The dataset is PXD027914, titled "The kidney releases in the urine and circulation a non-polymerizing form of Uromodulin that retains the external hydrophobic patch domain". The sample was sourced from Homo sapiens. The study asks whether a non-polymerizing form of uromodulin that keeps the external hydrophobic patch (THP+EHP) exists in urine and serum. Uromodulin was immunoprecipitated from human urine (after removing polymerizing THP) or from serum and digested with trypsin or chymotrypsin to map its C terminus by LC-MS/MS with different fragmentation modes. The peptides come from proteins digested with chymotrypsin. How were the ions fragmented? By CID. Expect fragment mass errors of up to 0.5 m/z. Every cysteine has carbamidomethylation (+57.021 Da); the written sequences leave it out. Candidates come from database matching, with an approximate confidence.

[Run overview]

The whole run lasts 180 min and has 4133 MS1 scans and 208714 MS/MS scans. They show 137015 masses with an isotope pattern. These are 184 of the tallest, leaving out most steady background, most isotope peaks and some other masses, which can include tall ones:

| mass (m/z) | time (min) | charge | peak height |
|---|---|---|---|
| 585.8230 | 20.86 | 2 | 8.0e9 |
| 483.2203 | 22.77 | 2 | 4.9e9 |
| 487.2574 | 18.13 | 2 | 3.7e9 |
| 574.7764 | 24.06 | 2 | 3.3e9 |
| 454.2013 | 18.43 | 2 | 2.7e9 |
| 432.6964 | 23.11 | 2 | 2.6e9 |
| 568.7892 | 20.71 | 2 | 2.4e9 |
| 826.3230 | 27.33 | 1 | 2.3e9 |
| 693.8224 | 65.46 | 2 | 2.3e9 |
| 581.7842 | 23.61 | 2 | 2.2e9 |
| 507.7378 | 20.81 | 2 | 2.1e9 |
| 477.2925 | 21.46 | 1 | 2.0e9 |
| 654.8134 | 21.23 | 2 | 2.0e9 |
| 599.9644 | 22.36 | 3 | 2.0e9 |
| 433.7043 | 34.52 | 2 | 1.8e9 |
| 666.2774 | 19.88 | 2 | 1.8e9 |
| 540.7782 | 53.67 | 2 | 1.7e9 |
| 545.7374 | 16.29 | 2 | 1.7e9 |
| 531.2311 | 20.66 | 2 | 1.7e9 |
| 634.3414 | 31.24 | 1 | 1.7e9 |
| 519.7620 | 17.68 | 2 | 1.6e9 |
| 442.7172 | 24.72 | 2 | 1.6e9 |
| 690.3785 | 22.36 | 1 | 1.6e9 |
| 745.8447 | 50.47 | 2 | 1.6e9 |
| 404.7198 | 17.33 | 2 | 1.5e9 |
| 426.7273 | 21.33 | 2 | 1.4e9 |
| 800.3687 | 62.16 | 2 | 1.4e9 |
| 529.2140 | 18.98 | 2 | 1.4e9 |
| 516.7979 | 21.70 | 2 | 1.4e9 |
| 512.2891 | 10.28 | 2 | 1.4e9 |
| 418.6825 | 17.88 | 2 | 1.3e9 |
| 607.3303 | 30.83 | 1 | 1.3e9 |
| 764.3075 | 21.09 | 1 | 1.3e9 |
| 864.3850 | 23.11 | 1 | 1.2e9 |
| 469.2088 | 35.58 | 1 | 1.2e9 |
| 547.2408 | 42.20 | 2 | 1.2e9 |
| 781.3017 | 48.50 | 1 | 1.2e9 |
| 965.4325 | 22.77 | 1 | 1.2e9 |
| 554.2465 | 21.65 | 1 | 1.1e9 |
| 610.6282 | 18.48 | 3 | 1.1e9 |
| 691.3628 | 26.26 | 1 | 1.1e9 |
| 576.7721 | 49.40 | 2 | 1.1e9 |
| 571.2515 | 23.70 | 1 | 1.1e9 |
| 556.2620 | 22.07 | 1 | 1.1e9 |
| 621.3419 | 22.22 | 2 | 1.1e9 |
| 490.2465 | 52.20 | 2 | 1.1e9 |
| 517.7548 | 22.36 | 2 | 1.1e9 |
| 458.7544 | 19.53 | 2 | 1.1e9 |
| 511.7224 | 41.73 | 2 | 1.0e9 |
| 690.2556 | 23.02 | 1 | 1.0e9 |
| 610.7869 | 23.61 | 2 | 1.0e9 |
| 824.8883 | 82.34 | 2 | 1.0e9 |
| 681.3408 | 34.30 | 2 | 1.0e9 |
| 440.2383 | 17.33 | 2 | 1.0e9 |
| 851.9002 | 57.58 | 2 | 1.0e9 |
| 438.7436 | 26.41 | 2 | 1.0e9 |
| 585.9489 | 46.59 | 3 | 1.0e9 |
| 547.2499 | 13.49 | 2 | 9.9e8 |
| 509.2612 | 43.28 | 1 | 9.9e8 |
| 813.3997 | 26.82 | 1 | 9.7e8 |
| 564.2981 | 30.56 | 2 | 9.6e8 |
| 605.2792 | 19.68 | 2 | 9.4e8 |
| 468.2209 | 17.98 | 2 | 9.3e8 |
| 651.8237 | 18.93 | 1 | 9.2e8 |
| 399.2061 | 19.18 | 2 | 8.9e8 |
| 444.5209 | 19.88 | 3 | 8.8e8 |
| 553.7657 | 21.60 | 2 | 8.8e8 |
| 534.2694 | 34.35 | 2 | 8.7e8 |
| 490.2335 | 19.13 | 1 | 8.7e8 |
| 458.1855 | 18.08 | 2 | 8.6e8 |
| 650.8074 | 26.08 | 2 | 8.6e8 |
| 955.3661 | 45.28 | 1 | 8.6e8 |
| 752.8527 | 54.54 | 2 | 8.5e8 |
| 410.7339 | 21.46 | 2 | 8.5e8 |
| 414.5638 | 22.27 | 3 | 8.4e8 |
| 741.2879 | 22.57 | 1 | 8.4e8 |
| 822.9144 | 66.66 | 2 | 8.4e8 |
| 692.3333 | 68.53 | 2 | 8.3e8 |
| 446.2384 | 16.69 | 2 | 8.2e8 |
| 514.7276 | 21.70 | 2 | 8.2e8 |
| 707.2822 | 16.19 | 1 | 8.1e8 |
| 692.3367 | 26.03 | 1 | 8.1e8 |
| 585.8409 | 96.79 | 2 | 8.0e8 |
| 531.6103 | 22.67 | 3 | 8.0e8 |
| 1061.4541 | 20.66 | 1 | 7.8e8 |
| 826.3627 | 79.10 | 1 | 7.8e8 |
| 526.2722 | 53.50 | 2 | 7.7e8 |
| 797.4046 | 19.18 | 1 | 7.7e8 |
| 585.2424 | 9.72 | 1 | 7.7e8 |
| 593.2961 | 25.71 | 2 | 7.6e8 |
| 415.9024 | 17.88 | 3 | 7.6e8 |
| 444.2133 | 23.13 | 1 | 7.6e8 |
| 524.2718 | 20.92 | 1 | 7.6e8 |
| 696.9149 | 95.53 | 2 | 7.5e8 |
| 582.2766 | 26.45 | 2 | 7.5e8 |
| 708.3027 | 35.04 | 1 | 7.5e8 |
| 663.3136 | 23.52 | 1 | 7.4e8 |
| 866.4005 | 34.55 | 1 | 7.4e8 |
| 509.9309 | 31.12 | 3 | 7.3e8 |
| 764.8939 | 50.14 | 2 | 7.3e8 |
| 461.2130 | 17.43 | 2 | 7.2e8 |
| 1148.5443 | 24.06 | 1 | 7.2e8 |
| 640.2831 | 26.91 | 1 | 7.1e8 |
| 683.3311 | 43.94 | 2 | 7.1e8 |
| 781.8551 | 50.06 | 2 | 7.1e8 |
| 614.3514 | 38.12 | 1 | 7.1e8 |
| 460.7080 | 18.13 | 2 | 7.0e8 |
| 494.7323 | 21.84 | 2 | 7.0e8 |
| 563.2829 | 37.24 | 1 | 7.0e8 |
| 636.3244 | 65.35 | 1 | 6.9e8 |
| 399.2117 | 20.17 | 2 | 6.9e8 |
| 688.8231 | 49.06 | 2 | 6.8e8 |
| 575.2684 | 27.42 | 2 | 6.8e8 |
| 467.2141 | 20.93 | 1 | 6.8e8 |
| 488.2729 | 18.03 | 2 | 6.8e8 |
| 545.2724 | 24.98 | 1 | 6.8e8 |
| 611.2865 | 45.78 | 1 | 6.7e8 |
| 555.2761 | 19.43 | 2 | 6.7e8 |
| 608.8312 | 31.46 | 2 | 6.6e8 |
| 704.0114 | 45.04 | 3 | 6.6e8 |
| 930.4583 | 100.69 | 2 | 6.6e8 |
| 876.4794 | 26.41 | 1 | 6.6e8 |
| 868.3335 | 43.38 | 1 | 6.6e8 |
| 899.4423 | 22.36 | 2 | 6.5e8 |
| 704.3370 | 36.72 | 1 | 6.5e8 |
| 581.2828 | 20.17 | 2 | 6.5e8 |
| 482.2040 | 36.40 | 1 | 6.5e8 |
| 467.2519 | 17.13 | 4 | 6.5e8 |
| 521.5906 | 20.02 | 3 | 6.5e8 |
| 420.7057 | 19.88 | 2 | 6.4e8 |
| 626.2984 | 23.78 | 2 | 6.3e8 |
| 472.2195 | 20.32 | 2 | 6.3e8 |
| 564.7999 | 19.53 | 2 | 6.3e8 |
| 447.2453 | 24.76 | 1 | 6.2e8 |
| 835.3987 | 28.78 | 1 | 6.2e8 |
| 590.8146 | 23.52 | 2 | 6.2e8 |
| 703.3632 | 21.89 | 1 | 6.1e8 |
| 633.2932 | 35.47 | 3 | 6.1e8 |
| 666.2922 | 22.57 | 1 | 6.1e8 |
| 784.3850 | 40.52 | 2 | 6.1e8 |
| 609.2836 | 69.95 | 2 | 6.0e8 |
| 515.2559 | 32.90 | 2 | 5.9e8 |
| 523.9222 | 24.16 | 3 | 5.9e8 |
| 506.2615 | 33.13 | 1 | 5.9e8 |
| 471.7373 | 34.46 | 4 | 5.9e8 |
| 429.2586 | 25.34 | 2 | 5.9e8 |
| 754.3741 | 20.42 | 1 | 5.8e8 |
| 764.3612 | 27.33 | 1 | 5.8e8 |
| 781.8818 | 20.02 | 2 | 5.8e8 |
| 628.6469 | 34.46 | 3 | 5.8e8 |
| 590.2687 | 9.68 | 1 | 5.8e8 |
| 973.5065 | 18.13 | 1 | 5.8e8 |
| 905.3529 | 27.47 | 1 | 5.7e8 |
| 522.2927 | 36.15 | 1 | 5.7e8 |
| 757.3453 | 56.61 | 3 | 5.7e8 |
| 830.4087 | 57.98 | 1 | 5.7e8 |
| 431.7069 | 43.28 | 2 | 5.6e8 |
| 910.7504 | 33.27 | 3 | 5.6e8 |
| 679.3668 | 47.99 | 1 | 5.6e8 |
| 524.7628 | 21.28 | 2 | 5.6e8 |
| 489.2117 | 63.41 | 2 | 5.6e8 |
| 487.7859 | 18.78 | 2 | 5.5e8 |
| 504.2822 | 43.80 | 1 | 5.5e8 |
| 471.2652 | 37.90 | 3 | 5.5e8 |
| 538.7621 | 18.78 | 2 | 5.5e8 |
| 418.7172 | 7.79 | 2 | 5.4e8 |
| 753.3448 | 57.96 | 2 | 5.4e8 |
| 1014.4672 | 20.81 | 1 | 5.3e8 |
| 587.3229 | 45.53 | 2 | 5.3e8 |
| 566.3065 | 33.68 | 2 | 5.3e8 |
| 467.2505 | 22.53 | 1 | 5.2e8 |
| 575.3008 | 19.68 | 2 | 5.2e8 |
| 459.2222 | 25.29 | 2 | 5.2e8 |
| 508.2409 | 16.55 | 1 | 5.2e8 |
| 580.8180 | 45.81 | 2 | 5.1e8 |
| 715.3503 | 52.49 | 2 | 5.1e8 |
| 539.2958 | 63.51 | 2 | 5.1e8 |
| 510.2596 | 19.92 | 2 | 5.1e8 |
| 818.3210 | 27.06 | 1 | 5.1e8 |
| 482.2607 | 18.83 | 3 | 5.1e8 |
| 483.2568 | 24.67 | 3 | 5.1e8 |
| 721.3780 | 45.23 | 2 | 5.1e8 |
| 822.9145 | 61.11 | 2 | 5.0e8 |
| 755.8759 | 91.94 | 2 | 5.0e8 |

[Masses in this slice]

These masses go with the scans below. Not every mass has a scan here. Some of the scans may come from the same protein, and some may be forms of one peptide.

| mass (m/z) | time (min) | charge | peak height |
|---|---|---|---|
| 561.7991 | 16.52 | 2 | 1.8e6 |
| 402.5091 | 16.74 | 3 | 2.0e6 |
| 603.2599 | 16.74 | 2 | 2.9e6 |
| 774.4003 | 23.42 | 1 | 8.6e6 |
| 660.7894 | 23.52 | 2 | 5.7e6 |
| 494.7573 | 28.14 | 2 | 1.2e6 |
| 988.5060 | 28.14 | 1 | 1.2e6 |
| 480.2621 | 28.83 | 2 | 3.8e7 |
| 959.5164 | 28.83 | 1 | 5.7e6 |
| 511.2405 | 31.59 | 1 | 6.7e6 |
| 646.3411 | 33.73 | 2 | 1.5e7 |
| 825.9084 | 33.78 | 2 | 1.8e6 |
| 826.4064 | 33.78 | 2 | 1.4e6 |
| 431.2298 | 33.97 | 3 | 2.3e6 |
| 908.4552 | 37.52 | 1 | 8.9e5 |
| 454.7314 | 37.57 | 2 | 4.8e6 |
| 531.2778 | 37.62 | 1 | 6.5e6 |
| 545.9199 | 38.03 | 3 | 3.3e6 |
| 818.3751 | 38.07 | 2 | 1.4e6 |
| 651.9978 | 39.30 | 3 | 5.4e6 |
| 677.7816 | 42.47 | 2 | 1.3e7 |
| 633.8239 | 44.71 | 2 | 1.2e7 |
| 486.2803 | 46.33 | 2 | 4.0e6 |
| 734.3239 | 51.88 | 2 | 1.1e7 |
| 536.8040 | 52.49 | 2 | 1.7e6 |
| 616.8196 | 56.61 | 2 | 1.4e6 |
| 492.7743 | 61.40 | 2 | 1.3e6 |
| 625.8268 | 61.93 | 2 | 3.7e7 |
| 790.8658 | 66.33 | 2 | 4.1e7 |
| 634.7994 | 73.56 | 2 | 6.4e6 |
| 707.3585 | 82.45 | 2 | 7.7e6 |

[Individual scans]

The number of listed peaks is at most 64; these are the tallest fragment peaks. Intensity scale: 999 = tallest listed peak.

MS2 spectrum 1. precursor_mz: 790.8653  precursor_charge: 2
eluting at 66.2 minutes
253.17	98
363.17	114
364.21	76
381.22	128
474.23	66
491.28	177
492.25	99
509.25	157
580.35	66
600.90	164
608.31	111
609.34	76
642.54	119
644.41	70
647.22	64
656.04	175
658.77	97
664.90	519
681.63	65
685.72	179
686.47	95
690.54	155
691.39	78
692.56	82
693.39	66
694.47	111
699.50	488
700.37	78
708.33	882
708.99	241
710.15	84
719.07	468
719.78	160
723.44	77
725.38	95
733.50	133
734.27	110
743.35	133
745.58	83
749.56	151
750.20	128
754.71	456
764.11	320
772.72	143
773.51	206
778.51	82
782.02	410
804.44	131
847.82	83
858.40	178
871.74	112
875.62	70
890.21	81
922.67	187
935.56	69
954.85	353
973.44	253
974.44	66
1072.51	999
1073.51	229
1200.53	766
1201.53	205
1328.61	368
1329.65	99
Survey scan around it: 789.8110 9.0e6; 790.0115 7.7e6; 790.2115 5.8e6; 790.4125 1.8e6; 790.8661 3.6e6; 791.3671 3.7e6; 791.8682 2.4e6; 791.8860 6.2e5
Explained peaks:
253.17,y2 +SF
381.22,y3 +Q
509.25,y4 +Q
608.31,y5 +V
723.44,y6 +D
580.35,b5
743.35,b6 +Y
858.40,b7 +D
973.44,b8 +D
1072.51,b9 +V
1200.53,b10 +Q
600.90,b10++
1328.61,b11 +Q
664.90,b11++
708.33,b12++ +S
363.17,y3-H2O
491.28,y4-H2O
725.38,b6-H2O
782.02,precursor-H2O++
974.44,b8 M+1
1073.51,b9 M+1
1201.53,b10 M+1
1329.65,b11 M+1
Best match: LLHESYDDVQQSF
Conf.: very high, 99%

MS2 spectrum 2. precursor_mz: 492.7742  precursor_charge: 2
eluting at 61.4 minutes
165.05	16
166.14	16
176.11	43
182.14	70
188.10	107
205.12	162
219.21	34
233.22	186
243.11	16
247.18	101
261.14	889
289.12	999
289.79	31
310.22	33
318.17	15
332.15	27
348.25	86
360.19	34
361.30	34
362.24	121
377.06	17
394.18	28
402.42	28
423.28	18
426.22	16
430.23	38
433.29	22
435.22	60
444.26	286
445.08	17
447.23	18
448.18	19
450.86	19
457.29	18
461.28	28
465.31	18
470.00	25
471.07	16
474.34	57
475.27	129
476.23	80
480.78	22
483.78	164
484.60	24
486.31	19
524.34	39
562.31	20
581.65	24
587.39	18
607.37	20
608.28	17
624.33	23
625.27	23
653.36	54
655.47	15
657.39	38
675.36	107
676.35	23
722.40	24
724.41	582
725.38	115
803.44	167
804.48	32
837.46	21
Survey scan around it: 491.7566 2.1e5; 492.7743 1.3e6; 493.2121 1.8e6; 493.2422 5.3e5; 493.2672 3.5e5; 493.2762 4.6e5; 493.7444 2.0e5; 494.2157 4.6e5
Explained peaks:
182.14,y1 +Y
310.22,y2 +K
423.28,y3 +L
524.34,y4 +T
653.36,y5 +E
724.41,y6 +A
837.46,y7 +L
261.14,b2 +FL
332.15,b3 +A
461.28,b4 +E
562.31,b5 +T
675.36,b6 +L
803.44,b7 +K
444.26,b4-NH3
657.39,b6-H2O
233.22,a2
433.29,a4
483.78,precursor-H2O++
445.08,b4-NH3 M+1
676.35,b6 M+1
725.38,y6 M+1
804.48,b7 M+1
Best match: FLAETLKY
Conf.: very high, 99%

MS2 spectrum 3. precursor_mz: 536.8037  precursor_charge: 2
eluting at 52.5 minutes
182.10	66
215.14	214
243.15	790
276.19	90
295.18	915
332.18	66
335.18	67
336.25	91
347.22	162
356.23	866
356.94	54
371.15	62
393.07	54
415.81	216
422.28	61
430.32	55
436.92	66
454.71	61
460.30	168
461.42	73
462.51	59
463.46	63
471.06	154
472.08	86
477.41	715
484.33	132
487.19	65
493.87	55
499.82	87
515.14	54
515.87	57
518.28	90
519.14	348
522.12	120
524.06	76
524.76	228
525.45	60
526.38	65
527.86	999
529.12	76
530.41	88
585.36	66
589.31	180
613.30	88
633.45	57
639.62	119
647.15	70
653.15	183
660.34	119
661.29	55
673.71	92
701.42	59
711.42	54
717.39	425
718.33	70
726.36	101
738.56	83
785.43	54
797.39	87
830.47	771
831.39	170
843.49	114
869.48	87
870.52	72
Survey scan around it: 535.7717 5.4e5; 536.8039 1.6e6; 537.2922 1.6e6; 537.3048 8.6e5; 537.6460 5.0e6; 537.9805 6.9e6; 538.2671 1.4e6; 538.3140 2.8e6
Explained peaks:
276.19,y2 +RT
347.22,y3 +A
460.30,y4 +I
589.31,y5 +E
295.18,y5++
660.34,y6 +A
717.39,y7 +G
830.47,y8 +L
415.81,y8++
243.15,b2 +LE
356.23,b3 +L
484.33,b5 +GA
613.30,b6 +E
726.36,b7 +I
797.39,b8 +A
477.41,b9++ +R
215.14,a2
585.36,a6
527.86,precursor-H2O++
661.29,y6 M+1
718.33,y7 M+1
831.39,y8 M+1
Best match: LELGAEIART
Conf.: very high, 99%

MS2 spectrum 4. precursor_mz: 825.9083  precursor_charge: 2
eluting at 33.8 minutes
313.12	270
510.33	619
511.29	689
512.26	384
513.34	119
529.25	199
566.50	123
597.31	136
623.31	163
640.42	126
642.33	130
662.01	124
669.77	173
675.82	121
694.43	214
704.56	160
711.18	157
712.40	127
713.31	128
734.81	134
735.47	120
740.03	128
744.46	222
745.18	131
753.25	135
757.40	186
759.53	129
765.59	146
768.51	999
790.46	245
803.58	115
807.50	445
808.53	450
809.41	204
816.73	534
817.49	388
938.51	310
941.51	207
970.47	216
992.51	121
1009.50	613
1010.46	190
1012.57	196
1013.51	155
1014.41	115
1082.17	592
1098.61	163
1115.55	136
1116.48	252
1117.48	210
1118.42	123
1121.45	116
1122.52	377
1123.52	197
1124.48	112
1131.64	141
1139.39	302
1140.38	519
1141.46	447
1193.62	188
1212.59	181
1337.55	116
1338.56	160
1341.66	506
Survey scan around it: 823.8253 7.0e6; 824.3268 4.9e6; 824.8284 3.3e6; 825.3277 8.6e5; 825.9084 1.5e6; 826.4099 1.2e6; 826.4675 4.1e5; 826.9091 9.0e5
Explained peaks:
938.51,y7
1009.50,y8 +A
1122.52,y9 +I
1193.62,y10 +A
597.31,y10++
662.01,y11++ +E
740.03,y13++ +GV
768.51,y14++ +G
529.25,b6
642.33,b7 +I
713.31,b8 +A
970.47,b10 +TR
1098.61,b11 +Q
1212.59,b12 +N
1341.66,b13 +E
735.47,b14++ +K
992.51,y8-NH3
511.29,b6-H2O
816.73,precursor-H2O++
1010.46,y8 M+1
1123.52,y9 M+1
Best match: DGGVEAIATRQNEKY
Conf.: very high, 99%

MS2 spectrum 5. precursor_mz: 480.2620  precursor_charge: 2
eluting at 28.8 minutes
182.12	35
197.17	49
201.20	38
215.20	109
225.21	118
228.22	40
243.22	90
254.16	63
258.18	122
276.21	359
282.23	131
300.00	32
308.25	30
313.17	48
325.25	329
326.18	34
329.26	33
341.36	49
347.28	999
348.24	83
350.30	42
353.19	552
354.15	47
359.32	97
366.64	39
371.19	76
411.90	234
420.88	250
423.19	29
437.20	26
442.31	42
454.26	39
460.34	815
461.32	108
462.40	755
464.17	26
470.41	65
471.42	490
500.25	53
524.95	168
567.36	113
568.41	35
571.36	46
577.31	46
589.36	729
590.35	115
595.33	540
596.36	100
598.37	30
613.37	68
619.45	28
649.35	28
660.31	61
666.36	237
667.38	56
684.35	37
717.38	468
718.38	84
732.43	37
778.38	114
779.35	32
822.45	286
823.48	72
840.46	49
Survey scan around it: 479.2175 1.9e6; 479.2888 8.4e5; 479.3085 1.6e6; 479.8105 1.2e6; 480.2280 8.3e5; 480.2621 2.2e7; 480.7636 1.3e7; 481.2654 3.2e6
Relative to scan 3, the neutral mass is about 113.08 Da lighter. The peaks in common include scan 3's y2, y3, y4, y5, y6 and y7. Shifted by that mass: that scan's b3 to 243.22 (b2 here), b5 to 371.19 (b4 here), b6 to 500.25 (b5 here), b7 to 613.37 (b6 here), b8 to 684.35 (b7 here).
Explained peaks:
276.21,y2 +RT
347.28,y3 +A
460.34,y4 +I
589.36,y5 +E
660.31,y6 +A
717.38,y7 +G
359.32,y7++
243.22,b2 +EL
371.19,b4 +GA
500.25,b5 +E
613.37,b6 +I
684.35,b7 +A
840.46,b8 +R
420.88,b8++
258.18,y2-H2O
329.26,y3-H2O
442.31,y4-H2O
571.36,y5-H2O
225.21,b2-H2O
282.23,b3-H2O
353.19,b4-H2O
595.33,b6-H2O
666.36,b7-H2O
822.45,b8-H2O
215.20,a2
471.42,precursor-H2O++
354.15,b4-H2O M+1
461.32,y4 M+1
590.35,y5 M+1
596.36,b6-H2O M+1
667.38,b7-H2O M+1
718.38,y7 M+1
Best match: ELGAEIART
Conf.: very high, 99%

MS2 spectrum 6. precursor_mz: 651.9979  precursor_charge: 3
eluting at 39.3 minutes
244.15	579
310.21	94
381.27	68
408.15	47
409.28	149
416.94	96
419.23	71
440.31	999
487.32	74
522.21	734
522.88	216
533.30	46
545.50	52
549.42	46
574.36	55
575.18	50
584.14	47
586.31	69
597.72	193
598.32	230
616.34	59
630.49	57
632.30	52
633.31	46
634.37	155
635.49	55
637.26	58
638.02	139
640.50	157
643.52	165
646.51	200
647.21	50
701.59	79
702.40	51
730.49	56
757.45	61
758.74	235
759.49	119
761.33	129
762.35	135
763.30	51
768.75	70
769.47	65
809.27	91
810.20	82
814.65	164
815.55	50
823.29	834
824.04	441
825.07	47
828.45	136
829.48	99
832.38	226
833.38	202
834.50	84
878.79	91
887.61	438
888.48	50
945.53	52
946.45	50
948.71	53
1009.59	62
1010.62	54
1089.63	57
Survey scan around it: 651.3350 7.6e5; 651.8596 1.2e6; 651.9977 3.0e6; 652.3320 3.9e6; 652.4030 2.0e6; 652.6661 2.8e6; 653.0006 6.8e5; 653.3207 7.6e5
Relative to scan 4, the neutral mass is about 303.17 Da heavier. The peaks in common include scan 4's y8 and y10++. Moved by the same mass: scan 4's b6 to 832.38 (b8 here), b7 to 945.53 (b9 here).
Explained peaks:
310.21,y2 +KY
1009.59,y8
597.72,y10++ +AI
533.30,b5
632.30,b6 +V
761.33,b7 +E
381.27,b7++
832.38,b8 +A
416.94,b8++
945.53,b9 +I
637.26,b12++ +ATR
701.59,b13++ +Q
758.74,b14++ +N
823.29,b15++ +E
759.49,y14-H2O++
Best match: RFDGGVEAIATRQNEKY
Conf.: very high, 99%

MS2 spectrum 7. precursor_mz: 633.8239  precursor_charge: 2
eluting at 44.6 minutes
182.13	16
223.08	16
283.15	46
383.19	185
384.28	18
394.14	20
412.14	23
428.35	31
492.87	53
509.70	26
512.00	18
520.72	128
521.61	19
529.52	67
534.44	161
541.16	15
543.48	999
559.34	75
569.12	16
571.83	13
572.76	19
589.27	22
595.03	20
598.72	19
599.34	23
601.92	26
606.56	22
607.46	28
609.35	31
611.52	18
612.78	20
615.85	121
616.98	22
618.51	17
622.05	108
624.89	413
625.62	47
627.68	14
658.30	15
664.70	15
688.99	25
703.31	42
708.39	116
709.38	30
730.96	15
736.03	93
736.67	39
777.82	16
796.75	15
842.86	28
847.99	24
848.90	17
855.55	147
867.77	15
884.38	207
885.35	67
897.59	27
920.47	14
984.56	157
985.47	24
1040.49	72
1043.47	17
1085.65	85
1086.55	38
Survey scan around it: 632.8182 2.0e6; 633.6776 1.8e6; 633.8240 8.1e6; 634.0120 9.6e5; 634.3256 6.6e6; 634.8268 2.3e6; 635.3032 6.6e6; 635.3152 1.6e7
Explained peaks:
283.15,y2 +TY
412.14,y3 +E
559.34,y4 +M[+15.9949]
884.38,y7 +PEV
1040.49,y8 +R
520.72,y8++
383.19,b3 +ILR
609.35,b5 +PE
708.39,b6 +V
855.55,b7 +M[+15.9949]
984.56,b8 +E
1085.65,b9 +T
543.48,b9++
534.44,b9-H2O++
624.89,precursor-H2O++
384.28,b3 M+1
709.38,b6 M+1
885.35,y7 M+1
985.47,b8 M+1
1086.55,b9 M+1
Best match: ILRPEVM[+15.9949]ETY
Conf.: very high, 99%

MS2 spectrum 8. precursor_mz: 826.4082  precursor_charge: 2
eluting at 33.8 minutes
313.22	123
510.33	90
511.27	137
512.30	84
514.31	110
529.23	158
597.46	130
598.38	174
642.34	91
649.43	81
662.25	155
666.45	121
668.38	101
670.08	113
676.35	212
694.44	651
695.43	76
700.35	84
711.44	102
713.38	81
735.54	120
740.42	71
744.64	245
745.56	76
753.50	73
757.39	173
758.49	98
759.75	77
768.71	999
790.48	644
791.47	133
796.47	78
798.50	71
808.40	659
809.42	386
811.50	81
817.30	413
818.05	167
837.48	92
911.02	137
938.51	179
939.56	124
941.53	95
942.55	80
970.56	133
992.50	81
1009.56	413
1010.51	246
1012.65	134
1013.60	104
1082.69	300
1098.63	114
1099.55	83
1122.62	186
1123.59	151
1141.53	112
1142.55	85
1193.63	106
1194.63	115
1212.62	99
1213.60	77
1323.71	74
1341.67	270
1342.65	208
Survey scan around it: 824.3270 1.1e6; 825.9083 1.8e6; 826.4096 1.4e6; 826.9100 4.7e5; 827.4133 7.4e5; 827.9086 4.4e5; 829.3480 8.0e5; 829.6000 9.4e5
Explained peaks:
837.48,y6
938.51,y7 +T
1009.56,y8 +A
1122.62,y9 +I
1193.63,y10 +A
597.46,y10++
711.44,y12++ +VE
768.71,y14++ +GG
529.23,b6
642.34,b7 +I
713.38,b8 +A
970.56,b10 +TR
1098.63,b11 +Q
1212.62,b12 +N
1341.67,b13 +E
735.54,b14++ +K
992.50,y8-NH3
511.27,b6-H2O
796.47,b9-H2O
1194.63,b12-H2O
1323.71,b13-H2O
817.30,precursor-H2O++
939.56,y7 M+1
1010.51,y8 M+1
1099.55,b11 M+1
1123.59,y9 M+1
1213.60,b12 M+1
1342.65,b13 M+1
Best match: DGGVEAIATRQNEKY as its M+1 isotope
Conf.: very high, 99%

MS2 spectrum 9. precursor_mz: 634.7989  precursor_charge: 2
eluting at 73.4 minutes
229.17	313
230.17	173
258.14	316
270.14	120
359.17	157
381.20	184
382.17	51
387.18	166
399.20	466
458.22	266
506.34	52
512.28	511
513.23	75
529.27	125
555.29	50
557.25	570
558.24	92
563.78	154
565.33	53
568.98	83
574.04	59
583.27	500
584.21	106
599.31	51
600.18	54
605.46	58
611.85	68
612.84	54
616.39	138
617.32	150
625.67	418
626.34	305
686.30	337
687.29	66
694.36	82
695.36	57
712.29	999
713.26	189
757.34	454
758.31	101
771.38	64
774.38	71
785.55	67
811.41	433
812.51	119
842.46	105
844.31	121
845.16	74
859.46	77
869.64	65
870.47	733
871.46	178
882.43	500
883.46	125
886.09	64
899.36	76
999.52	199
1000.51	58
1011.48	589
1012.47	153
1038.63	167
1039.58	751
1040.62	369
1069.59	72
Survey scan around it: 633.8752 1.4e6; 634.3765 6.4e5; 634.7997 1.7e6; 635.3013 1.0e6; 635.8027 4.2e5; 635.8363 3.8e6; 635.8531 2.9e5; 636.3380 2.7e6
Explained peaks:
270.14,y2 +NH
399.20,y3 +E
512.28,y4 +L
583.27,y5 +A
712.29,y6 +E
811.41,y7 +V
882.43,y8 +A
1011.48,y9 +E
506.34,y9++
599.31,y10++ +W
258.14,b2 +AW
387.18,b3 +E
458.22,b4 +A
557.25,b5 +V
686.30,b6 +E
757.34,b7 +A
870.47,b8 +L
999.52,b9 +E
381.20,y3-H2O
565.33,y5-H2O
694.36,y6-H2O
359.17,a3
529.27,a5
842.46,a8
625.67,precursor-H2O++
513.23,y4 M+1
558.24,b5 M+1
584.21,y5 M+1
687.29,b6 M+1
713.26,y6 M+1
758.31,b7 M+1
812.51,y7 M+1
871.46,b8 M+1
883.46,y8 M+1
1000.51,b9 M+1
1012.47,y9 M+1
Best match: AWEAVEALENH
Conf.: very high, 99%

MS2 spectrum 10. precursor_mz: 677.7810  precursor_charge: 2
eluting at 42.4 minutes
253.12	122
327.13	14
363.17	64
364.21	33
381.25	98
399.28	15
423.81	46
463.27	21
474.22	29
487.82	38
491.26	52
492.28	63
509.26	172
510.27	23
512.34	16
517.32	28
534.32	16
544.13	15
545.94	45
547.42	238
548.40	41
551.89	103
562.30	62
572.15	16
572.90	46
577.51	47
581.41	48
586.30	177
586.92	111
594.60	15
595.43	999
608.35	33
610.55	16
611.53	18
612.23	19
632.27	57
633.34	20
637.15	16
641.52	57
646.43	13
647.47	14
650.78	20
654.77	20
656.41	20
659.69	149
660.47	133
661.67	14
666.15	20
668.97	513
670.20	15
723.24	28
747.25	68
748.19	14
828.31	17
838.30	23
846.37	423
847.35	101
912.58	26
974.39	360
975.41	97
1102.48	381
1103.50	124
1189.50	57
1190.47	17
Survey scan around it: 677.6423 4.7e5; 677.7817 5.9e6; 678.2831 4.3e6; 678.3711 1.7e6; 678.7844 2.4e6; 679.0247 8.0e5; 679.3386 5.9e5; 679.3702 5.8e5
Relative to scan 1, this peptide measures about 226.17 Da lighter. The peaks in common include scan 1's y2, y3, y4, y5 and y6. Shifted by that mass: that scan's b6 to 517.32 (b4 here), b7 to 632.27 (b5 here), b8 to 747.25 (b6 here), b9 to 846.37 (b7 here), b10 to 974.39 (b8 here).
Explained peaks:
253.12,y2 +SF
381.25,y3 +Q
509.26,y4 +Q
608.35,y5 +V
723.24,y6 +D
838.30,y7 +D
517.32,b4
632.27,b5 +D
747.25,b6 +D
846.37,b7 +V
974.39,b8 +Q
1102.48,b9 +Q
551.89,b9++
1189.50,b10 +S
595.43,b10++
363.17,y3-H2O
491.26,y4-H2O
492.28,y4-NH3
828.31,b7-H2O
586.30,b10-H2O++
668.97,precursor-H2O++
510.27,y4 M+1
633.34,b5 M+1
748.19,b6 M+1
847.35,b7 M+1
975.41,b8 M+1
1103.50,b9 M+1
1190.47,b10 M+1
Best match: HESYDDVQQSF
Conf.: very high, 99%

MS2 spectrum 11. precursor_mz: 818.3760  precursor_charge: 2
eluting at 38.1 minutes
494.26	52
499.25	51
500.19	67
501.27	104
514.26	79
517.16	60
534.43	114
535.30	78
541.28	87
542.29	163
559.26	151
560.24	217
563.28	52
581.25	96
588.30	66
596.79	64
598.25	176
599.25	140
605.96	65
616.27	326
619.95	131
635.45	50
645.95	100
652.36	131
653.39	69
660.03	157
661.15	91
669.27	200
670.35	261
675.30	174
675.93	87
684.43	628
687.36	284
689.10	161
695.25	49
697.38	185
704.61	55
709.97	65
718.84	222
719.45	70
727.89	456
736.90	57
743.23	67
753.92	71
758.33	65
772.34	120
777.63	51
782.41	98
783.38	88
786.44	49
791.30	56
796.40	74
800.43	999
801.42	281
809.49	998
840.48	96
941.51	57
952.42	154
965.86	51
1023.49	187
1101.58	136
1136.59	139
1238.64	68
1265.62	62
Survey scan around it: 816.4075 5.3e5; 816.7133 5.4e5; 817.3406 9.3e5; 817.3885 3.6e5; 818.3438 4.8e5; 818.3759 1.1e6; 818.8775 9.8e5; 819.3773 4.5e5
Compared with scan 5, the neutral mass is about 676.23 Da heavier. The peaks in common include that scan's b5, b7 and b8. Moved by the same mass, divided by the ion's charge: that scan's y2 to 952.42 (y7 here), y3 to 1023.49 (y8 here), y4 to 1136.59 (y9 here), y5 to 1265.62 (y10 here), y7++ to 697.38 (y12++ here).
Explained peaks:
535.30,y4
695.25,y5 +C
796.40,y6 +T
952.42,y7 +R
1023.49,y8 +A
1136.59,y9 +I
1265.62,y10 +E
697.38,y12++ +GA
753.92,y13++ +L
500.19,b5
684.43,b7 +IA
840.48,b8 +R
941.51,b9 +T
1101.58,b10 +C
1238.64,b11 +H
619.95,b11++
727.89,b13++ +ES
517.16,y4-H2O
809.49,precursor-H2O++
Best match: ELGAEIARTCHESY
Conf.: very high, 99%

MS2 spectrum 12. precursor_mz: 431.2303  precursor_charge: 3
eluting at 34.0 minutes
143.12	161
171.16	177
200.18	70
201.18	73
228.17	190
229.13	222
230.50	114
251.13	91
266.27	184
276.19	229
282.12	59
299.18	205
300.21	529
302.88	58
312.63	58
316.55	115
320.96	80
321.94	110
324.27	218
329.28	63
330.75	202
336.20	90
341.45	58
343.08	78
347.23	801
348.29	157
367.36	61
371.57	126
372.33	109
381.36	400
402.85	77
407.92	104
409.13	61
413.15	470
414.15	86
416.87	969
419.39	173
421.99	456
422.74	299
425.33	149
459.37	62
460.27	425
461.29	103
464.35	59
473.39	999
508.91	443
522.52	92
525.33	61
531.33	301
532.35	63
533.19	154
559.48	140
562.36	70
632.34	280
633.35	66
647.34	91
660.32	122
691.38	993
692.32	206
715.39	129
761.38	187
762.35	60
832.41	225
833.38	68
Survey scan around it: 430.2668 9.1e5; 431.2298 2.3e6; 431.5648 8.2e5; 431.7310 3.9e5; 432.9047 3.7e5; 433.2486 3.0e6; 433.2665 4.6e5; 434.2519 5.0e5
Compared with scan 6, the neutral mass is about 662.30 Da lighter. Recurring here: that scan's b5, b6, b7, b7++, b8 and b8++. Shifted by that mass, divided by the ion's charge: that scan's y8 to 347.23 (y3 here), y10++ to 266.27 (y5++ here).
Explained peaks:
276.19,y2 +TR
347.23,y3 +A
460.27,y4 +I
531.33,y5 +A
266.27,y5++
660.32,y6 +E
330.75,y6++
533.19,b5
632.34,b6 +V
316.55,b6++
761.38,b7 +E
381.36,b7++
832.41,b8 +A
416.87,b8++
473.39,b9++ +I
508.91,b10++ +A
329.28,y3-H2O
407.92,b8-H2O++
464.35,b9-H2O++
559.48,b11++ or y11-H2O++
425.33,precursor-H2O+++
461.29,y4 M+1
532.35,y5 M+1
633.35,b6 M+1
762.35,b7 M+1
833.38,b8 M+1
Best match: RFDGGVEAIATR
Conf.: very high, 99%

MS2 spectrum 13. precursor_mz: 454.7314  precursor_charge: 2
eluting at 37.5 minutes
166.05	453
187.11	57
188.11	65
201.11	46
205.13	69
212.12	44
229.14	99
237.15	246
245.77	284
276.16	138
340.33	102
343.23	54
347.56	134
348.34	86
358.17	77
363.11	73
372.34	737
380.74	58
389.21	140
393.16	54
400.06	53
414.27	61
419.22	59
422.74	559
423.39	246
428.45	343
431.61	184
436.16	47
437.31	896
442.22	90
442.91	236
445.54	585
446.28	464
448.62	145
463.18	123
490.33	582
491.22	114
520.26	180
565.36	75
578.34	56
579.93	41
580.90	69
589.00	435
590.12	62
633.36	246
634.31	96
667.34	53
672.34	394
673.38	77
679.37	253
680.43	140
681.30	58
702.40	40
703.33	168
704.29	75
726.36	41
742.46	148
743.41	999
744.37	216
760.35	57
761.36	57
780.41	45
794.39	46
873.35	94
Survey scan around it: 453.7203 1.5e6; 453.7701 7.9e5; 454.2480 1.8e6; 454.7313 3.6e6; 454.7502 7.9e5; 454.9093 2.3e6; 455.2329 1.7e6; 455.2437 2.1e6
Explained peaks:
166.05,y1 +F
237.15,y2 +A
463.18,y4 +PE
520.26,y5 +G
633.36,y6 +L
761.36,y7 +K
276.16,b2 +M[+15.9949]K
389.21,b3 +L
672.34,b6 +GPE
743.41,b7 +A
726.36,b7-NH3
445.54,precursor-H2O++
634.31,y6 M+1
673.38,b6 M+1
Best match: M[+15.9949]KLGPEAF
Conf.: very high, 98%

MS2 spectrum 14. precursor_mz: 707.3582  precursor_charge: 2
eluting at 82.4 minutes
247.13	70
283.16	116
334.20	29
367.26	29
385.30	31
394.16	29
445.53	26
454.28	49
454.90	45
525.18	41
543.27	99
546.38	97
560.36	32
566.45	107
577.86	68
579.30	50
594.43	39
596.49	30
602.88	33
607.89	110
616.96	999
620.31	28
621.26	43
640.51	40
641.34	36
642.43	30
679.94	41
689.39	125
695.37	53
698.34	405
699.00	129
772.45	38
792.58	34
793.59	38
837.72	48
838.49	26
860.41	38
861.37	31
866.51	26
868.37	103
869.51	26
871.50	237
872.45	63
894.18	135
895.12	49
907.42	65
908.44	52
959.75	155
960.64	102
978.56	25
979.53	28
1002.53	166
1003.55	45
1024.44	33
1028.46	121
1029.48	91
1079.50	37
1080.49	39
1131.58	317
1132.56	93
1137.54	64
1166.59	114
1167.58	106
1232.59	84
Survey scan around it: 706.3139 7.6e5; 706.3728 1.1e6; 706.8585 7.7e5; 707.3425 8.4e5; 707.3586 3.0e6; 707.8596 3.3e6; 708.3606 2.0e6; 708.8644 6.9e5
Compared with scan 7, this peptide measures about 147.07 Da heavier. The peaks in common include scan 7's y2. Moved by the same mass: scan 7's b7 to 1002.53 (b8 here), b8 to 1131.58 (b9 here), b9 to 1232.59 (b10 here).
Explained peaks:
283.16,y2 +TY
543.27,y4 +ME
868.37,y7 +PEV
1024.44,y8 +R
1137.54,y9 +L
546.38,b4
772.45,b6 +PE
871.50,b7 +V
1002.53,b8 +M
1131.58,b9 +E
566.45,b9++
1232.59,b10 +T
394.16,y3-H2O
525.18,y4-H2O
616.96,b10++ or y10-H2O++
698.34,precursor-H2O++
869.51,y7 M+1
872.45,b7 M+1
1003.55,b8 M+1
1132.56,b9 M+1
Best match: YILRPEVMETY
Conf.: very high, 99%

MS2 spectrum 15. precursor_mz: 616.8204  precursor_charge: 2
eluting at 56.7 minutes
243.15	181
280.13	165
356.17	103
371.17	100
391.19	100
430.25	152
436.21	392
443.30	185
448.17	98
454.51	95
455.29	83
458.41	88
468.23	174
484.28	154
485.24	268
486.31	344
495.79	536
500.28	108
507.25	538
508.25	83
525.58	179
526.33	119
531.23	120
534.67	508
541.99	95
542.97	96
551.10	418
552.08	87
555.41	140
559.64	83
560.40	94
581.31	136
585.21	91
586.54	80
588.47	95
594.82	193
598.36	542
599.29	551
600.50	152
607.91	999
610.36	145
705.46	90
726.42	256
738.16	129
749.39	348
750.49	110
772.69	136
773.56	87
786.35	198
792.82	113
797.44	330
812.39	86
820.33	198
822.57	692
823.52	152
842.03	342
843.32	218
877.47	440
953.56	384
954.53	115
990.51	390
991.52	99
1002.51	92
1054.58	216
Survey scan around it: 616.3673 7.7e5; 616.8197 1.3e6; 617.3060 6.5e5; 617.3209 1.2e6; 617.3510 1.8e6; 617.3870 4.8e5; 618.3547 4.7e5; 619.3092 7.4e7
Compared with scan 3, the neutral mass is about 160.03 Da heavier. Shared peaks include that scan's b2, b3, b5, b7 and b8. Moved by the same mass: scan 3's y2 to 436.21 (y3 here), y3 to 507.25 (y4 here), y5 to 749.39 (y6 here), y6 to 820.33 (y7 here), y7 to 877.47 (y8 here).
Explained peaks:
280.13,y2 +TC
436.21,y3 +R
507.25,y4 +A
749.39,y6 +EI
820.33,y7 +A
877.47,y8 +G
990.51,y9 +L
495.79,y9++
560.40,y10++ +E
243.15,b2 +LE
356.17,b3 +L
484.28,b5 +GA
726.42,b7 +EI
797.44,b8 +A
953.56,b9 +R
1054.58,b10 +T
607.91,precursor-H2O++
508.25,y4 M+1
750.49,y6 M+1
954.53,b9 M+1
991.52,y9 M+1
Best match: LELGAEIARTC
Conf.: very high, 99%

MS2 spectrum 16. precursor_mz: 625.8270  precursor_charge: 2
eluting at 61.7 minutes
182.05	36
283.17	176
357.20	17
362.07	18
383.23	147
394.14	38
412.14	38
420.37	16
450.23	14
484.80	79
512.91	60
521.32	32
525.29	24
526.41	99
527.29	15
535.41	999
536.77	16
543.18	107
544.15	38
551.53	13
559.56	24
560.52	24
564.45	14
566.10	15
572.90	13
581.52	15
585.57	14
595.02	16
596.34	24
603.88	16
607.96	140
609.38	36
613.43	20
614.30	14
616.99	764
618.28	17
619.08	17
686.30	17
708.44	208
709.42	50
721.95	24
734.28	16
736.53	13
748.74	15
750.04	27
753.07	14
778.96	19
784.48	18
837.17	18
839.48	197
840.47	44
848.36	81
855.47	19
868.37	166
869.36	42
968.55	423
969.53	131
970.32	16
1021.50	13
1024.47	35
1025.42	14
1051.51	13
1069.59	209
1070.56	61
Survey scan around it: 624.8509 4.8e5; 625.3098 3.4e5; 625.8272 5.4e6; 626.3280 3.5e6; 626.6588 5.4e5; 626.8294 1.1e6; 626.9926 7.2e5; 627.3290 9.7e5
Compared with scan 7, the neutral mass is about 15.99 Da lighter. The peaks in common include that scan's b3, b5, b6, y2 and y3. Shifted by that mass, divided by the ion's charge: that scan's b7 to 839.48, b8 to 968.55, b9 to 1069.59, b9++ to 535.41, y4 to 543.18.
Explained peaks:
182.05,y1 +Y
283.17,y2 +T
412.14,y3 +E
543.18,y4 +M
868.37,y7 +PEV
1024.47,y8 +R
512.91,y8++
383.23,b3 +ILR
609.38,b5 +PE
708.44,b6 +V
839.48,b7 +M
968.55,b8 +E
484.80,b8++
1069.59,b9 +T
535.41,b9++
394.14,y3-H2O
525.29,y4-H2O
526.41,b9-H2O++
616.99,precursor-H2O++
544.15,y4 M+1
709.42,b6 M+1
840.47,b7 M+1
869.36,y7 M+1
969.53,b8 M+1
1025.42,y8 M+1
1070.56,b9 M+1
Best match: ILRPEVMETY
Conf.: very high, 99%

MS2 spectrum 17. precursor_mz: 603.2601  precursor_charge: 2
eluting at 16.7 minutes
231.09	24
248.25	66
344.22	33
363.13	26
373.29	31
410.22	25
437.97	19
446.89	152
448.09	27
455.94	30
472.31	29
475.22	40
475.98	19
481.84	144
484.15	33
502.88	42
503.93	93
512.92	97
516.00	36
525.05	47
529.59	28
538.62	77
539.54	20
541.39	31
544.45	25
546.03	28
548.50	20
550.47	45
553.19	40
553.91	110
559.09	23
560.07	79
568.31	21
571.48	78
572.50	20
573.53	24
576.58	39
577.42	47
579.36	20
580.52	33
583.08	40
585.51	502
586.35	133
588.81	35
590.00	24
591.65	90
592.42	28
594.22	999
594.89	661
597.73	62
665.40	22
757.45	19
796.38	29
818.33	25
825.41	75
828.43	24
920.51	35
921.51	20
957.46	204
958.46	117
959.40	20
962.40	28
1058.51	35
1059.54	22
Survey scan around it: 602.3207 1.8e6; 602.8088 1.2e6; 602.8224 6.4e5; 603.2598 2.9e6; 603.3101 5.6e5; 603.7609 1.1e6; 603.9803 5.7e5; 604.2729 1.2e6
Explained peaks:
410.22,y4
665.40,y6 +RV
825.41,y7 +C
962.40,y8 +H
481.84,y8++
796.38,b6
512.92,b9++ +NGG
363.13,b3-H2O
446.89,b7-H2O++
503.93,b9-H2O++
594.22,precursor-H2O++
Best match: ENHCRVNGGY
Conf.: very high, 99%

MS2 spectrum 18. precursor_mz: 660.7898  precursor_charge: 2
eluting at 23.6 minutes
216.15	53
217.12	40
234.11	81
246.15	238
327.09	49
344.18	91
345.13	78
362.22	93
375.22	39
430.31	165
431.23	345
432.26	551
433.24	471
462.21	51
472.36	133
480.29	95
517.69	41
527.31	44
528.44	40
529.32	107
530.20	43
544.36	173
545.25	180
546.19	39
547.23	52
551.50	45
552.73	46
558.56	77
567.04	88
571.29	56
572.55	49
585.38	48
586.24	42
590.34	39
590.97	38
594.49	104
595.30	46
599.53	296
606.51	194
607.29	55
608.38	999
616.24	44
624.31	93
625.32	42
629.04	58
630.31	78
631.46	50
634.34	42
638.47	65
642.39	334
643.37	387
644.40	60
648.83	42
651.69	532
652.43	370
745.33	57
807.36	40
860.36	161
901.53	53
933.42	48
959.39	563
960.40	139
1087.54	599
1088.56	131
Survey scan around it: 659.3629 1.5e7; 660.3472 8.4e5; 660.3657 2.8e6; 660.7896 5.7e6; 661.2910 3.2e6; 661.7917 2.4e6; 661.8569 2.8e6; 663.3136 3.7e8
Explained peaks:
234.11,y2 +QS
630.31,b5
745.33,b6 +D
860.36,b7 +D
959.39,b8 +V
480.29,b8++
1087.54,b9 +Q
544.36,b9++
608.38,b10++ +Q
216.15,y2-H2O
344.18,y3-H2O
362.22,y3 or b3-H2O
651.69,precursor-H2O++
960.40,b8 M+1
1088.56,b9 M+1
Best match: LHESYDDVQQS
Conf.: very high, 99%

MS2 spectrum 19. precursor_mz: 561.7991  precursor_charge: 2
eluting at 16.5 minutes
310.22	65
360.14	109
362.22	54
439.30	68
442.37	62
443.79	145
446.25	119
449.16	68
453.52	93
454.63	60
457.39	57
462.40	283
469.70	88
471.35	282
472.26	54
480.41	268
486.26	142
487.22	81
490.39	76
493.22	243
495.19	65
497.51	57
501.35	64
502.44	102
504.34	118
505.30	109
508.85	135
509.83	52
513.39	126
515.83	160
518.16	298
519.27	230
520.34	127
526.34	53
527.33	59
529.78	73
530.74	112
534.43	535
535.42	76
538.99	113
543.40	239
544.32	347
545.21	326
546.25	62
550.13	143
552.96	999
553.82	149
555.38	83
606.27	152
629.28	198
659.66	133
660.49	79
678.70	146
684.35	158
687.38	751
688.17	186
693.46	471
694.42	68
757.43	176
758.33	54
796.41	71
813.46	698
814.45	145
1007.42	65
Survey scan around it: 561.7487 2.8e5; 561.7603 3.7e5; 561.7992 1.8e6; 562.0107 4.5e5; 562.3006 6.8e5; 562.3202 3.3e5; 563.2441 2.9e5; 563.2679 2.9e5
Against scan 4, the neutral mass is about 528.22 Da lighter. Shifted by that mass: scan 4's b10 to 442.37 (b4 here), b12 to 684.35 (b6 here), b13 to 813.46 (b7 here).
Explained peaks:
310.22,y2 +KY
439.30,y3 +E
469.70,y7++
442.37,b4
684.35,b6 +QN
813.46,b7 +E
796.41,b7-NH3
552.96,precursor-H2O++
814.45,b7 M+1
Best match: IATRQNEKY
Conf.: very high, 99%

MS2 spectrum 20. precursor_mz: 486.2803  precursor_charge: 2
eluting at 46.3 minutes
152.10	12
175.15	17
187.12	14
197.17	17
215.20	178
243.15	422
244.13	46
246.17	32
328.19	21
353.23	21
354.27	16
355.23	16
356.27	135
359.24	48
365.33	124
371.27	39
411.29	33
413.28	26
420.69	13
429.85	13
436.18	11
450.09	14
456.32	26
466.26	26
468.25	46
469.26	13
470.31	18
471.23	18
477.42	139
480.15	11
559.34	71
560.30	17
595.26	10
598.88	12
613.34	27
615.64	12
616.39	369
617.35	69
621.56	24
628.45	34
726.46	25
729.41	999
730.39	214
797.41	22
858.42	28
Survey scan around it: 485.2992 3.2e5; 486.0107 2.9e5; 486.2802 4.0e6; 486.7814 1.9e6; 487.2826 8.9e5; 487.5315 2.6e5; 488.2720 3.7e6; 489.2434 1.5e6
Against scan 3, the neutral mass is about 101.05 Da lighter. Recurring here: that scan's b2, b3, b6, b7 and b8. Shifted by that mass: that scan's y2 to 175.15 (y1 here), y3 to 246.17 (y2 here), y4 to 359.24 (y3 here), y6 to 559.34 (y5 here), y7 to 616.39 (y6 here).
Explained peaks:
175.15,y1 +R
246.17,y2 +A
359.24,y3 +I
559.34,y5 +AE
616.39,y6 +G
729.41,y7 +L
365.33,y7++
858.42,y8 +E
243.15,b2 +LE
356.27,b3 +L
413.28,b4 +G
613.34,b6 +AE
726.46,b7 +I
797.41,b8 +A
466.26,b5-H2O
215.20,a2
328.19,a3
456.32,a5
477.42,precursor-H2O++
560.30,y5 M+1
617.35,y6 M+1
730.39,y7 M+1
Best match: LELGAEIAR
Conf.: very high, 99%

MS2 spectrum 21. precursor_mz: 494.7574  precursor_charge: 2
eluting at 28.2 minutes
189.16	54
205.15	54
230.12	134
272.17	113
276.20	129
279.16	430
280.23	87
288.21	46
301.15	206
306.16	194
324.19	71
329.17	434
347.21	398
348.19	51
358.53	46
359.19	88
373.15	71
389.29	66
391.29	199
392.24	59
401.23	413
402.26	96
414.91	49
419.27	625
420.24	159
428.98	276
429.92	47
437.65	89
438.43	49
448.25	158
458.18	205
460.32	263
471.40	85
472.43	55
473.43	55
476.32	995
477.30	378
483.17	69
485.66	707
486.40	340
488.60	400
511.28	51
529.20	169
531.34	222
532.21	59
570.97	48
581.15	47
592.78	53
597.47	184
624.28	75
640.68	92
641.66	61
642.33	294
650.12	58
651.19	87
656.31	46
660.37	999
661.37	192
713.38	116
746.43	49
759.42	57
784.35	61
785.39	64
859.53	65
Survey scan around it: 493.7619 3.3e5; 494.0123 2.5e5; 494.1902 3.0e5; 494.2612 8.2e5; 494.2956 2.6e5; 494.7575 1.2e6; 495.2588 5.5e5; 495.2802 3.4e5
Relative to scan 12, this peptide measures about 303.17 Da lighter. Recurring here: scan 12's y2, y3, y4, y5 and y6. Moved by the same mass: scan 12's b5 to 230.12 (b3 here), b6 to 329.17 (b4 here), b7 to 458.18 (b5 here), b8 to 529.20 (b6 here).
Explained peaks:
276.20,y2 +TR
347.21,y3 +A
460.32,y4 +I
531.34,y5 +A
660.37,y6 +E
759.42,y7 +V
230.12,b3 +DGG
329.17,b4 +V
458.18,b5 +E
529.20,b6 +A
642.33,b7 +I
713.38,b8 +A
511.28,b6-H2O
624.28,b7-H2O
301.15,a4
485.66,precursor-H2O++
532.21,y5 M+1
661.37,y6 M+1
Best match: DGGVEAIATR
Conf.: very high, 99%

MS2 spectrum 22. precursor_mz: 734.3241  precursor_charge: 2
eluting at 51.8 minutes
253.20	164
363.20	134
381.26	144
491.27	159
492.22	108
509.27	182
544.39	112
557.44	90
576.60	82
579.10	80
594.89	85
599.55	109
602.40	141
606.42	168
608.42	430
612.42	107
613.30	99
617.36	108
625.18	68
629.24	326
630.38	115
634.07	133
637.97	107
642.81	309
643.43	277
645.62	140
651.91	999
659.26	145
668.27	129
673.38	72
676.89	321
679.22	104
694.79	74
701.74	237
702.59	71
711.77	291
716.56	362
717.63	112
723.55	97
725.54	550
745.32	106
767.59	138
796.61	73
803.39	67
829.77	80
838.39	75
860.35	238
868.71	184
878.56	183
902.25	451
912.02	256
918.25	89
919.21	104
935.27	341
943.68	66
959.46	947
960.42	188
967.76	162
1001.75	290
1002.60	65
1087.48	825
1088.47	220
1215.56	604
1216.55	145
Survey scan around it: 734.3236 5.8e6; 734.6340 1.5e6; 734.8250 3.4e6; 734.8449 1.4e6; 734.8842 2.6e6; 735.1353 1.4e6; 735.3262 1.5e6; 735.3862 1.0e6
Relative to scan 1, the neutral mass is about 113.08 Da lighter. Recurring here: scan 1's y2, y3, y4 and y5. Shifted by that mass, divided by the ion's charge: scan 1's b7 to 745.32 (b6 here), b8 to 860.35 (b7 here), b9 to 959.46 (b8 here), b10 to 1087.48 (b9 here), b10++ to 544.39 (b9++ here).
Explained peaks:
253.20,y2 +SF
381.26,y3 +Q
509.27,y4 +Q
608.42,y5 +V
838.39,y7 +DD
1088.47,y9 +SY
745.32,b6
860.35,b7 +D
959.46,b8 +V
1087.48,b9 +Q
544.39,b9++
1215.56,b10 +Q
651.91,b11++ +S
491.27,y4-H2O
602.40,a5
363.20,y3-H2O or b3-NH3
725.54,precursor-H2O++
960.42,b8 M+1
1216.55,b10 M+1
Best match: LHESYDDVQQSF
Conf.: very high, 99%

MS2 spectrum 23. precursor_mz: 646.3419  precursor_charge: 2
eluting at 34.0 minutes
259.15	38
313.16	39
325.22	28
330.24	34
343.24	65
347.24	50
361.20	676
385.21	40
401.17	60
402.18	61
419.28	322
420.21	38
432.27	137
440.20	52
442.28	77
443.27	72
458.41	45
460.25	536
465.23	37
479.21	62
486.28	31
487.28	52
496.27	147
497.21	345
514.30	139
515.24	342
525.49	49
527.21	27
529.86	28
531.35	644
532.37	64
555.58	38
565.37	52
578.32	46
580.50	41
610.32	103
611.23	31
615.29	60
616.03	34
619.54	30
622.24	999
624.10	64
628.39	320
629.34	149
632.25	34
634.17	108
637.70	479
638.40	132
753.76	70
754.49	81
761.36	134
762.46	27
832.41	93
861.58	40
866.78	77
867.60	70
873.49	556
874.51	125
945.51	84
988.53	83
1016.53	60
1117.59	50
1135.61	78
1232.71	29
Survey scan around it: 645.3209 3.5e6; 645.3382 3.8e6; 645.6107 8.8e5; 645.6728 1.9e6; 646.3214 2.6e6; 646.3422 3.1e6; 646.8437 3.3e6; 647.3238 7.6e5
Same neutral mass as scan 12, at another charge and at about the same time. The peaks in common include that scan's b6, b7, b8, y3, y4 and y5.
Explained peaks:
347.24,y3 +ATR
460.25,y4 +I
531.35,y5 +A
873.49,y9
988.53,y10 +D
1135.61,y11 +F
419.28,b3 +RFD
632.25,b6 +GGV
761.36,b7 +E
832.41,b8 +A
945.51,b9 +I
1016.53,b10 +A
259.15,y2-NH3
330.24,y3-NH3
442.28,y4-H2O
514.30,y5-NH3
401.17,b3-H2O
402.18,b3-NH3
515.24,b5-H2O
615.29,b6-NH3
637.70,precursor-H2O++
420.21,b3 M+1
532.37,y5 M+1
762.46,b7 M+1
874.51,y9 M+1
Best match: RFDGGVEAIATR
Conf.: very high, 99%

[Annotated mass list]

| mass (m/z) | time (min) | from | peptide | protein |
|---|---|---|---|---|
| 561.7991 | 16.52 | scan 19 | IATRQNEKY | MAN1A1 |
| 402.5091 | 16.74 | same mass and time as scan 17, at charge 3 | ENHCRVNGGY | MAN1A1 |
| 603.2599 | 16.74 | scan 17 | ENHCRVNGGY | MAN1A1 |
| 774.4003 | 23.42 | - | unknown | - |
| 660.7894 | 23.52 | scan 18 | LHESYDDVQQS | MAN1A1 |
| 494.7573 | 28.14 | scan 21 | DGGVEAIATR | MAN1A1 |
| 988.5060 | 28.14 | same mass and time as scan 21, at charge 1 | DGGVEAIATR | MAN1A1 |
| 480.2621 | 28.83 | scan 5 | ELGAEIART | MAN1A1 (or a close relative) |
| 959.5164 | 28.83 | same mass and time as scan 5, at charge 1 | ELGAEIART | MAN1A1 (or a close relative) |
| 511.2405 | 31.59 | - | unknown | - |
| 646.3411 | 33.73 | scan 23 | RFDGGVEAIATR | MAN1A1 |
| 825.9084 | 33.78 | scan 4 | DGGVEAIATRQNEKY | MAN1A1 |
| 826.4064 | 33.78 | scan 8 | DGGVEAIATRQNEKY as its M+1 isotope | MAN1A1 |
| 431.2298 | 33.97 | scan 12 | RFDGGVEAIATR | MAN1A1 |
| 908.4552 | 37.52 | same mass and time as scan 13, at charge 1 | M[+15.9949]KLGPEAF | MAN1A1 |
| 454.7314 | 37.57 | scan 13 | M[+15.9949]KLGPEAF | MAN1A1 |
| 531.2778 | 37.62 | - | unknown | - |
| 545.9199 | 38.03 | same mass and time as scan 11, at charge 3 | ELGAEIARTCHESY | MAN1A1 (or a close relative) |
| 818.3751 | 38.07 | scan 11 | ELGAEIARTCHESY | MAN1A1 (or a close relative) |
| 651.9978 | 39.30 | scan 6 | RFDGGVEAIATRQNEKY | MAN1A1 |
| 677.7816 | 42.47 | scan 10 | HESYDDVQQSF | MAN1A1 |
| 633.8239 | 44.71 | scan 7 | ILRPEVM[+15.9949]ETY | MAN1A1 |
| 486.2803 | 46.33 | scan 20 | LELGAEIAR | MAN1A1 (or a close relative) |
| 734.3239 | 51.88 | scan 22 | LHESYDDVQQSF | MAN1A1 |
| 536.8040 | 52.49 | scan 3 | LELGAEIART | MAN1A1 (or a close relative) |
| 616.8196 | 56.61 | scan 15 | LELGAEIARTC | MAN1A1 (or a close relative) |
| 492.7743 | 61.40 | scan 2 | FLAETLKY | MAN1A1 (or a close relative) |
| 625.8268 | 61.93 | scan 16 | ILRPEVMETY | MAN1A1 |
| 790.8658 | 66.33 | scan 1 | LLHESYDDVQQSF | MAN1A1 |
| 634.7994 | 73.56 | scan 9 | AWEAVEALENH | MAN1A1 |
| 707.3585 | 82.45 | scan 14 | YILRPEVMETY | MAN1A1 |

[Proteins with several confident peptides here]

- Scans 1, 2, 3, 4, 5, 6, 7, 8, 9, 10, 11, 12, 13, 14, 15, 16, 17, 18, 19, 20, 21, 22 and 23: 20 peptides of Mannosyl-oligosaccharide 1,2-alpha-mannosidase IA (MAN1A1, P33908). These scans cover residues 498-512, 517-552, 568-585 and 593-613 of its 653 residues. 6 of the peptides could also come from a close relative.